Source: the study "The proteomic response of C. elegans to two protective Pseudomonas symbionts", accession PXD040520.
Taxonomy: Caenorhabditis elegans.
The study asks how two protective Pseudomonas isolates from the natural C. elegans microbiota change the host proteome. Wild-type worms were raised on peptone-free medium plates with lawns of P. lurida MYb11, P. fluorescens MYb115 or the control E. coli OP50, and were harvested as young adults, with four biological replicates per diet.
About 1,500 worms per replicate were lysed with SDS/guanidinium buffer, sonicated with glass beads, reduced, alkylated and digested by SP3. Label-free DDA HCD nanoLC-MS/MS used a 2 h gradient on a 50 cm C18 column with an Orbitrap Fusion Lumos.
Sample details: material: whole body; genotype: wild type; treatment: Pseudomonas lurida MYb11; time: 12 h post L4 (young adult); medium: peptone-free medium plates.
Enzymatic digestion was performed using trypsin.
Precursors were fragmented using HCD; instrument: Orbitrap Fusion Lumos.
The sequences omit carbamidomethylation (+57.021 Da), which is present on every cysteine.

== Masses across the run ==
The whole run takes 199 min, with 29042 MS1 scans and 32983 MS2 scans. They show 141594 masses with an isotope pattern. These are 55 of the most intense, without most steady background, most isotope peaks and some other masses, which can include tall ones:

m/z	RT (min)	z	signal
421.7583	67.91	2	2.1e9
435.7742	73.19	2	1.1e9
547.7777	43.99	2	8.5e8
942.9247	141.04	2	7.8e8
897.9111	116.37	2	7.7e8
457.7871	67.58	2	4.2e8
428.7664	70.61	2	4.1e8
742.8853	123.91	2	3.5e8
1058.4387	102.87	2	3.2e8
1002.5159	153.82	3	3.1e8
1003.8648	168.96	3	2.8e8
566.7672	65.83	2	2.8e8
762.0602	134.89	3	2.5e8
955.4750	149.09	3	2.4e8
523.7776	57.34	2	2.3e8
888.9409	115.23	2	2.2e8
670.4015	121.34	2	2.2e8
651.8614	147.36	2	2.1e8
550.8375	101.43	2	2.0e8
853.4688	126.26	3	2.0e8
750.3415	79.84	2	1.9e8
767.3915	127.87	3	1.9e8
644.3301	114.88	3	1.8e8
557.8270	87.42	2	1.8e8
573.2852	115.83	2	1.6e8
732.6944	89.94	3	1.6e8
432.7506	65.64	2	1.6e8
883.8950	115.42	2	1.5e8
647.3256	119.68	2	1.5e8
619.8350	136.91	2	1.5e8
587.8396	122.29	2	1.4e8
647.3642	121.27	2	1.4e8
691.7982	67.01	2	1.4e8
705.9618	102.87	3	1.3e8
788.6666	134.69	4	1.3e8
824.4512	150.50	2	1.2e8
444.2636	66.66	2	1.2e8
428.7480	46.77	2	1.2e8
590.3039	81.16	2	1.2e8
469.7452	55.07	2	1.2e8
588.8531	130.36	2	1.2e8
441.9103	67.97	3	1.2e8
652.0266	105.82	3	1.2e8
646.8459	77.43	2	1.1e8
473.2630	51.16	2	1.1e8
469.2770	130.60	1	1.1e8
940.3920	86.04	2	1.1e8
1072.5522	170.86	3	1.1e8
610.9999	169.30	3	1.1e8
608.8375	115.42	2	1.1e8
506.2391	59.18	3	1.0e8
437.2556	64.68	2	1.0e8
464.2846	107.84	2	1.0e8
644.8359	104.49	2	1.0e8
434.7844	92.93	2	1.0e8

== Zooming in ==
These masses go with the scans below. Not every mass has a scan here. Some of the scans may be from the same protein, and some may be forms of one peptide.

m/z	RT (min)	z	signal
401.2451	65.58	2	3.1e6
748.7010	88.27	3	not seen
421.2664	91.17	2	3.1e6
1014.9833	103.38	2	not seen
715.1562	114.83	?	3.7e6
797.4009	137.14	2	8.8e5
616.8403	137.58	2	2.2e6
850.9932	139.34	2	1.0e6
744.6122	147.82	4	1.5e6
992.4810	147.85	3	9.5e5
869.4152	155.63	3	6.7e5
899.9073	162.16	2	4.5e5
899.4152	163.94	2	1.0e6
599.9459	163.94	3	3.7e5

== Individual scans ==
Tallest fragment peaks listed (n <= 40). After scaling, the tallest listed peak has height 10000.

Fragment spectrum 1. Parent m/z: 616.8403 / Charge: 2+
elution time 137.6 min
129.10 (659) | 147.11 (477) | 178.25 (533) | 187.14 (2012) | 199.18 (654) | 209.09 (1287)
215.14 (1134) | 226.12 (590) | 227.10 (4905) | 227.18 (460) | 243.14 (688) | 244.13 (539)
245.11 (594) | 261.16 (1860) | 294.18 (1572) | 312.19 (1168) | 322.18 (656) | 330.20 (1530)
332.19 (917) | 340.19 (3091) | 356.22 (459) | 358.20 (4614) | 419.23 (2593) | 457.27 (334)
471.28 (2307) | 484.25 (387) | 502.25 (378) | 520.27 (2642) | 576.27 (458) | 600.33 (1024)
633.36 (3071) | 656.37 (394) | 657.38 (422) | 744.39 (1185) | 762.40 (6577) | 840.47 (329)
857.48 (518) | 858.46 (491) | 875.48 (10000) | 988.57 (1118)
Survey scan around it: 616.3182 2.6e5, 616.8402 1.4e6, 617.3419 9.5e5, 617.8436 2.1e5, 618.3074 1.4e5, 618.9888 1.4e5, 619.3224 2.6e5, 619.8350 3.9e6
Top hit: (+42.01)-TTILELTSANK
Probability: 0.99
Protein: E1 ubiquitin-activating enzyme (uba-1, Q27481)
Assigned peaks: 147.11 -> y1, 261.16 -> y2, 332.19 -> y3, 419.23 -> y4, 520.27 -> y5, 633.36 -> y6, 762.40 -> y7, 875.48 -> y8, 988.57 -> y9, 245.11 -> b2, 358.20 -> b3, 471.28 -> b4, 600.33 -> b5, 129.10 -> y1-H2O, 244.13 -> y2-NH3, 744.39 -> y7-H2O, 857.48 -> y8-H2O, 858.46 -> y8-NH3, 227.10 -> b2-H2O, 340.19 -> b3-H2O, 330.20 -> a3, 187.14 -> int TI-CO, 199.18 -> int IL-CO, 215.14 -> int TI, 227.18 -> int IL, 243.14 -> int LE, 356.22 -> int ILE, 457.27 -> int TILE

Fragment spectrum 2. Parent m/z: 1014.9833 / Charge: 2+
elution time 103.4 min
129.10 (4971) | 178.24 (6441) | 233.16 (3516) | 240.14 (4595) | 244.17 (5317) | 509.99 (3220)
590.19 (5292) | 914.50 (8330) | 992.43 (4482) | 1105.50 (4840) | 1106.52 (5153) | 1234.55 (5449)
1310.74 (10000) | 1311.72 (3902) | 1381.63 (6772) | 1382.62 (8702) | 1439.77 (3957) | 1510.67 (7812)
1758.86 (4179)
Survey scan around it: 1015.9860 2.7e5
Top hit: TDDEEEPTVVGN(+0.98)GTIVGAPK
Probability: 0.50
Not ruled out: IFEKEFELEQENTESR via the M+1 peak [0.10]
Protein: E1 ubiquitin-activating enzyme (uba-1, Q27481), if the peptide is right
Assigned peaks, taking the likeliest candidate: 244.17 -> y2, 914.50 -> y10, 1310.74 -> y14, 1439.77 -> y15, 590.19 -> b5, 129.10 -> y1-H2O

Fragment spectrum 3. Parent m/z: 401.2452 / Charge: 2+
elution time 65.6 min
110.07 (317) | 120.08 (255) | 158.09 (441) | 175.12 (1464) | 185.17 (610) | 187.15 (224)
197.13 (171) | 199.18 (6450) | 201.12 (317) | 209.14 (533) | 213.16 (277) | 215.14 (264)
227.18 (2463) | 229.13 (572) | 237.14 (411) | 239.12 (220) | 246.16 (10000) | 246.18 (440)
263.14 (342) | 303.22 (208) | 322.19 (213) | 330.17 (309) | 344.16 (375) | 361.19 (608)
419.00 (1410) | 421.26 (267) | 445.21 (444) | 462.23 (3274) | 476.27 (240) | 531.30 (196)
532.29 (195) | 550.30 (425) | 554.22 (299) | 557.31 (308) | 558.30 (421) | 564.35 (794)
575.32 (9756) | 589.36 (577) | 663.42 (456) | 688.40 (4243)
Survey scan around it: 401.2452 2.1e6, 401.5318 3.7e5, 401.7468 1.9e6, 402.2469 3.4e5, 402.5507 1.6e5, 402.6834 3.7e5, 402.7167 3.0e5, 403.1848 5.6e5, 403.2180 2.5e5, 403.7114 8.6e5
Top hit: ILITDAR
Probability: 0.99
Protein: E1 ubiquitin-activating enzyme (uba-1, Q27481)
Assigned peaks: 175.12 -> y1, 246.16 -> y2, 361.19 -> y3, 462.23 -> y4, 575.32 -> y5, 688.40 -> y6, 227.18 -> b2, 158.09 -> y1-NH3, 229.13 -> y2-NH3, 344.16 -> y3-NH3, 445.21 -> y4-NH3, 557.31 -> y5-H2O, 558.30 -> y5-NH3, 199.18 -> a2, 187.15 -> int IT-CO, 197.13 -> int IT-H2O, 215.14 -> int IT, 330.17 -> int ITD

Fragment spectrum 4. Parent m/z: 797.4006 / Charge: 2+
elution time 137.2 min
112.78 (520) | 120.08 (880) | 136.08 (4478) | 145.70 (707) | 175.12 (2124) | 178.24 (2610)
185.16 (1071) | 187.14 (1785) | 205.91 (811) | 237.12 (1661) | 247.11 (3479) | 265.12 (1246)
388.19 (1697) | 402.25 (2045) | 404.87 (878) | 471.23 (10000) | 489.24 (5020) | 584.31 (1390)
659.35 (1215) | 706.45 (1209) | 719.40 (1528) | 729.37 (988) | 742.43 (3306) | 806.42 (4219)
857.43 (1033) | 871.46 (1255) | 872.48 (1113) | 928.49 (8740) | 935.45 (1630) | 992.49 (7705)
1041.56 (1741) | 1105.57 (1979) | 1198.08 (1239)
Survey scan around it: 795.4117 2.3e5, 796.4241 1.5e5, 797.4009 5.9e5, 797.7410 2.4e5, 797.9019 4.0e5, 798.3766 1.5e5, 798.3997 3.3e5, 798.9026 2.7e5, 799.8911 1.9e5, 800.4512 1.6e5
Top hit: (-17.03)-QIYTLGESAM(+15.99)VNLR
Probability: 0.99
Protein: E1 ubiquitin-activating enzyme (uba-1, Q27481)
Assigned peaks: 175.12 -> y1, 402.25 -> y3, 719.40 -> y6, 806.42 -> y7, 935.45 -> y8, 992.49 -> y9, 1105.57 -> y10, 388.19 -> b3, 489.24 -> b4, 659.35 -> b6, 742.43 -> y7-CH4SO, 871.46 -> y8-CH4SO, 928.49 -> y9-CH4SO, 471.23 -> b4-H2O, 584.31 -> b5-H2O, 237.12 -> int YT-CO, 247.11 -> int YT-H2O, 265.12 -> int YT, 136.08 -> imm(Y)

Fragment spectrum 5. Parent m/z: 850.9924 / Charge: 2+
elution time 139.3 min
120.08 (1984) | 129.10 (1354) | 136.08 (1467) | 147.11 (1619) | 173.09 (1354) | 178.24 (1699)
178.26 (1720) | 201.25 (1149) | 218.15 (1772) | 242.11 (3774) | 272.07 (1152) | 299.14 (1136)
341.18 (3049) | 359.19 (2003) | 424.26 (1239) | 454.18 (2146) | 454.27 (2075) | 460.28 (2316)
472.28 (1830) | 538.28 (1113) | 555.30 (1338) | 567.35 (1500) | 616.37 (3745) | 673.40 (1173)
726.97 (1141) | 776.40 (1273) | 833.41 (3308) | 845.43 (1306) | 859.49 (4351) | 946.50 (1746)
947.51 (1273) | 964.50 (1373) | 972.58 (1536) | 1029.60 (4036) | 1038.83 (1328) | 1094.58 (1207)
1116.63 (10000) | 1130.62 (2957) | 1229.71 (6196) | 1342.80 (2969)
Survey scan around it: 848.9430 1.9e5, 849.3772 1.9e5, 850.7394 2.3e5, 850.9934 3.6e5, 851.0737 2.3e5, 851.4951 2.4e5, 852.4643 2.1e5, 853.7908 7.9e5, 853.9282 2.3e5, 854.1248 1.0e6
Top hit: TASVLISGLGSVGVEIAK
Probability: 0.99
Protein: E1 ubiquitin-activating enzyme (uba-1, Q27481)
Assigned peaks: 147.11 -> y1, 218.15 -> y2, 460.28 -> y4, 616.37 -> y6, 859.49 -> y9, 972.58 -> y10, 1029.60 -> y11, 1116.63 -> y12, 1229.71 -> y13, 1342.80 -> y14, 173.09 -> b2, 359.19 -> b4, 472.28 -> b5, 129.10 -> y1-H2O, 242.11 -> b3-H2O, 341.18 -> b4-H2O, 454.27 -> b5-H2O, 567.35 -> b6-H2O

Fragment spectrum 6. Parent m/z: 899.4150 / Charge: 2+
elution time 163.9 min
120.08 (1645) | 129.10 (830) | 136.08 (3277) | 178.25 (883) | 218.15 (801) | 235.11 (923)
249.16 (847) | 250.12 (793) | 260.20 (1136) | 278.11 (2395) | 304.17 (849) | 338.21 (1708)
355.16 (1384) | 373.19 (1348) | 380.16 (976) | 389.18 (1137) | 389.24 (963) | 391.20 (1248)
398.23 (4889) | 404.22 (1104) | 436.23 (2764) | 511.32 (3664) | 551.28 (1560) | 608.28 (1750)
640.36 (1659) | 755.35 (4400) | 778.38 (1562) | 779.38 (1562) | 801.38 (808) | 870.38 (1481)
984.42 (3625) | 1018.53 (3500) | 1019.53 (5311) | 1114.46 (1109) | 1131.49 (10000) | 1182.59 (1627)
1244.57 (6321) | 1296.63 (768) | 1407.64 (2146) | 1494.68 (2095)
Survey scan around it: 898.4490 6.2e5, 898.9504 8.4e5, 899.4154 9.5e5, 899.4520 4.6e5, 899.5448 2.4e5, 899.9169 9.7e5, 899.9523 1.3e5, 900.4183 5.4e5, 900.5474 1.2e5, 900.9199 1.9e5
Top hit: GVFSYIFNDFGDNFR
Probability: 0.99
Protein: E1 ubiquitin-activating enzyme (uba-1, Q27481)
Assigned peaks: 436.23 -> y3, 608.28 -> y5, 755.35 -> y6, 870.38 -> y7, 984.42 -> y8, 1131.49 -> y9, 1244.57 -> y10, 1407.64 -> y11, 1494.68 -> y12, 304.17 -> b3, 391.20 -> b4, 1114.46 -> y9-NH3, 373.19 -> b4-H2O, 129.10 -> a2, 235.11 -> int FS, 120.08 -> imm(F), 136.08 -> imm(Y)

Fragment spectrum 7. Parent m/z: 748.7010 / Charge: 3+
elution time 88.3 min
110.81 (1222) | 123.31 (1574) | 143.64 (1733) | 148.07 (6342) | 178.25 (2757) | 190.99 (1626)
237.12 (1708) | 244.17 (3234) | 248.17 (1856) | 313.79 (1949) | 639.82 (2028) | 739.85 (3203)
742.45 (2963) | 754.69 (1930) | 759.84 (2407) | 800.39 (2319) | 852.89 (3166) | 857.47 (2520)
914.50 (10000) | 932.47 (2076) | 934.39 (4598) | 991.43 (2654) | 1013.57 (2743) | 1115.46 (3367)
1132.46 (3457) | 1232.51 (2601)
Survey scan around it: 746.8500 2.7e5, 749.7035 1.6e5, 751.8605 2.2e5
Top hit: SKTDDEEEPTVVGN(+0.98)GTIVGAPK
Probability: 0.90
Protein: E1 ubiquitin-activating enzyme (uba-1, Q27481)
Assigned peaks: 244.17 -> y2, 742.45 -> y8, 857.47 -> y9, 914.50 -> y10, 1013.57 -> y11, 1132.46 -> b10, 1115.46 -> b10-NH3

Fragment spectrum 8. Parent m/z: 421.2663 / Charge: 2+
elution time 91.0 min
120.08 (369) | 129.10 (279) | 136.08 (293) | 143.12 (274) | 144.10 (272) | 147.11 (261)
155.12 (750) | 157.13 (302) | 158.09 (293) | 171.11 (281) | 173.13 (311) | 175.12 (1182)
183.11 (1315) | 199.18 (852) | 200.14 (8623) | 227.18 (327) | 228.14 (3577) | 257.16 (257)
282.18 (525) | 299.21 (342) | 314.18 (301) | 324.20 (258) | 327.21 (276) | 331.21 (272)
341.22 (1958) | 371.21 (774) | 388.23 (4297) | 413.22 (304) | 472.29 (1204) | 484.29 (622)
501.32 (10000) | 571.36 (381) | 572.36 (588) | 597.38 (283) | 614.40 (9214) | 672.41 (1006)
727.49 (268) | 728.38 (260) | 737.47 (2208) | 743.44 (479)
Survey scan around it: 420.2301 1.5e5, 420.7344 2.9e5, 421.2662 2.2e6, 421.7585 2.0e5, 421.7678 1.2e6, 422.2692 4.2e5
Top hit: NLILGGVR
Probability: 0.99
Protein: E1 ubiquitin-activating enzyme (uba-1, Q27481)
Assigned peaks: 175.12 -> y1, 331.21 -> y3, 388.23 -> y4, 501.32 -> y5, 614.40 -> y6, 727.49 -> y7, 228.14 -> b2, 341.22 -> b3, 158.09 -> y1-NH3, 257.16 -> y2-NH3, 314.18 -> y3-NH3, 371.21 -> y4-NH3, 484.29 -> y5-NH3, 597.38 -> y6-NH3, 324.20 -> b3-NH3, 200.14 -> a2, 143.12 -> int LG-CO, 171.11 -> int LG, 199.18 -> int LI-CO, 227.18 -> int LI, 327.21 -> int LGGV

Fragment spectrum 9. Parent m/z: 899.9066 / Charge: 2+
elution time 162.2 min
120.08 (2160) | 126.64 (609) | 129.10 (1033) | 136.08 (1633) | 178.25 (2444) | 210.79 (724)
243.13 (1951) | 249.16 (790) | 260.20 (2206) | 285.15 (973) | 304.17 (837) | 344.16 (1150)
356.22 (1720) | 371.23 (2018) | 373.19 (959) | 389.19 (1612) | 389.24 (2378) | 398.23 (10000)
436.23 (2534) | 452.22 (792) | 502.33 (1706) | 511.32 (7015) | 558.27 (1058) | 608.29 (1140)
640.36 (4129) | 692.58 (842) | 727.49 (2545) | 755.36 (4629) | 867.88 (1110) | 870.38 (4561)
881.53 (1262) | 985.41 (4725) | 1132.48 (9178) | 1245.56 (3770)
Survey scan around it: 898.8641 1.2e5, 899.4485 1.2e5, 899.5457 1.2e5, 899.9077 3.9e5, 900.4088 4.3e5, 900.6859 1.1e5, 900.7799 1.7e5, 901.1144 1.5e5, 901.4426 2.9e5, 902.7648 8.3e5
Compared with scan 6, this peptide measures about 0.98 Da heavier. The peaks in common include that scan's b3, y3, y5, y6 and y7. Moved by the same mass: scan 6's y8 to 985.41, y9 to 1132.48, y10 to 1245.56.
Top hit: GVFSYIFN(+0.98)DFGDNFR
Probability: 0.99
Protein: E1 ubiquitin-activating enzyme (uba-1, Q27481)
Assigned peaks: 436.23 -> y3, 608.29 -> y5, 755.36 -> y6, 870.38 -> y7, 985.41 -> y8, 1132.48 -> y9, 1245.56 -> y10, 304.17 -> b3, 373.19 -> b4-H2O, 129.10 -> a2, 120.08 -> imm(F), 136.08 -> imm(Y)

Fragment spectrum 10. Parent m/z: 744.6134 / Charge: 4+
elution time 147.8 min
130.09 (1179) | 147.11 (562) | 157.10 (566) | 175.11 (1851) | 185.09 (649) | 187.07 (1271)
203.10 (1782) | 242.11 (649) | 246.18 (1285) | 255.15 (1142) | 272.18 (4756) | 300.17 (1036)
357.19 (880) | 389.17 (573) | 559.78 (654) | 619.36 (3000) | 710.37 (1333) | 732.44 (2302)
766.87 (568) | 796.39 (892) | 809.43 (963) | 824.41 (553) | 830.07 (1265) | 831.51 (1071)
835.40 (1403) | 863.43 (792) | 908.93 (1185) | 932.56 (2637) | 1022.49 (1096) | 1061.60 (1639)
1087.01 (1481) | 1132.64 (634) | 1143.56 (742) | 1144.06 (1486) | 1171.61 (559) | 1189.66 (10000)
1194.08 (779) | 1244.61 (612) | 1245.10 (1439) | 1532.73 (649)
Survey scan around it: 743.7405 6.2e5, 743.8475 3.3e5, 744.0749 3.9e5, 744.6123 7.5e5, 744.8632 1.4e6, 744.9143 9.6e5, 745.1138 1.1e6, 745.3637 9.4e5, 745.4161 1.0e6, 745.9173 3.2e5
Top hit: TTGEVTTLENLFHGLEDGDHVTFSEVK
Probability: 0.99
Protein: E1 ubiquitin-activating enzyme (uba-1, Q27481)
Assigned peaks: 147.11 -> y1, 246.18 -> y2, 710.37 -> y6, 559.78 -> y10^2, 1532.73 -> y14, 766.87 -> y14^2, 835.40 -> y15^2, 908.93 -> y16^2, 1022.49 -> y18^2, 1087.01 -> y19^2, 1143.56 -> y20^2, 1194.08 -> y21^2, 796.39 -> y21^3, 1244.61 -> y22^2, 830.07 -> y22^3, 203.10 -> b2, 389.17 -> b4, 130.09 -> y1-NH3, 185.09 -> b2-H2O, 242.11 -> b3-H2O, 175.11 -> a2, 1144.06 -> y20^2+i, 1245.10 -> y22^2+i

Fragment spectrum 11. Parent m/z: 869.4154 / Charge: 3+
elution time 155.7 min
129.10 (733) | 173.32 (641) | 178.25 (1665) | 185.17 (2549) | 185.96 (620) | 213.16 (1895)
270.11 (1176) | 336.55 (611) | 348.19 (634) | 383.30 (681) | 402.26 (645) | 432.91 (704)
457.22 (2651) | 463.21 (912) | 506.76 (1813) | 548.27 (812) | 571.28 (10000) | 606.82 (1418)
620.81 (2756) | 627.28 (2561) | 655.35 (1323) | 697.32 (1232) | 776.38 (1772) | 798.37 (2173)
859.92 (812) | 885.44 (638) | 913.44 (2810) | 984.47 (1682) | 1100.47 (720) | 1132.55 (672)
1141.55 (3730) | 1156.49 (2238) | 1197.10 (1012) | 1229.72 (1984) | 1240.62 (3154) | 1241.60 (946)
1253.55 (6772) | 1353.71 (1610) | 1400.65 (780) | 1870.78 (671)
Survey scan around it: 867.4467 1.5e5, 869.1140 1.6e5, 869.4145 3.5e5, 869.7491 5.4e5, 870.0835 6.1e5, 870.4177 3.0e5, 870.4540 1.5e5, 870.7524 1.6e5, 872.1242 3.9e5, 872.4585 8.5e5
Top hit: (-17.03)-QWLHLDHVEVLPGDWTSFDNSK
Probability: 0.99
Protein: E1 ubiquitin-activating enzyme (uba-1, Q27481)
Assigned peaks: 348.19 -> y3, 697.32 -> y6, 798.37 -> y7, 1156.49 -> y10, 1253.55 -> y11, 627.28 -> y11^2, 548.27 -> b4, 776.38 -> b6, 913.44 -> b7, 457.22 -> b7^2, 506.76 -> b8^2, 1141.55 -> b9, 571.28 -> b9^2, 1240.62 -> b10, 620.81 -> b10^2, 1353.71 -> b11, 129.10 -> y1-H2O, 885.44 -> a7, 185.17 -> int VL-CO, 213.16 -> int VL, 270.11 -> int PGD

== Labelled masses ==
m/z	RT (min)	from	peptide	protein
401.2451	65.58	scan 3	ILITDAR	uba-1
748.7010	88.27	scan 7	SKTDDEEEPTVVGN(+0.98)GTIVGAPK	uba-1
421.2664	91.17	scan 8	NLILGGVR	uba-1
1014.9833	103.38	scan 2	TDDEEEPTVVGN(+0.98)GTIVGAPK (only a guess)	uba-1, if the peptide is right
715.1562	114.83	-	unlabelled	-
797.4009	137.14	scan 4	(-17.03)-QIYTLGESAM(+15.99)VNLR	uba-1
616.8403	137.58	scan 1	(+42.01)-TTILELTSANK	uba-1
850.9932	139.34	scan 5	TASVLISGLGSVGVEIAK	uba-1
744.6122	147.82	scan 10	TTGEVTTLENLFHGLEDGDHVTFSEVK	uba-1
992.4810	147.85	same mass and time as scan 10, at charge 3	TTGEVTTLENLFHGLEDGDHVTFSEVK	uba-1
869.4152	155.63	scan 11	(-17.03)-QWLHLDHVEVLPGDWTSFDNSK	uba-1
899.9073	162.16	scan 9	GVFSYIFN(+0.98)DFGDNFR	uba-1
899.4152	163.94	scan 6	GVFSYIFNDFGDNFR	uba-1
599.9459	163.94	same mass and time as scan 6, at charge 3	GVFSYIFNDFGDNFR	uba-1

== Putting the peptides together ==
- Scans 1, 3, 4, 5, 6, 7, 8, 9, 10 and 11: 9 peptides of E1 ubiquitin-activating enzyme (uba-1, Q27481). These scans cover residues 2-12, 36-57, 111-150, 239-260, 280-306 and 466-487 of its 1113 residues. Scan 2 may belong here too.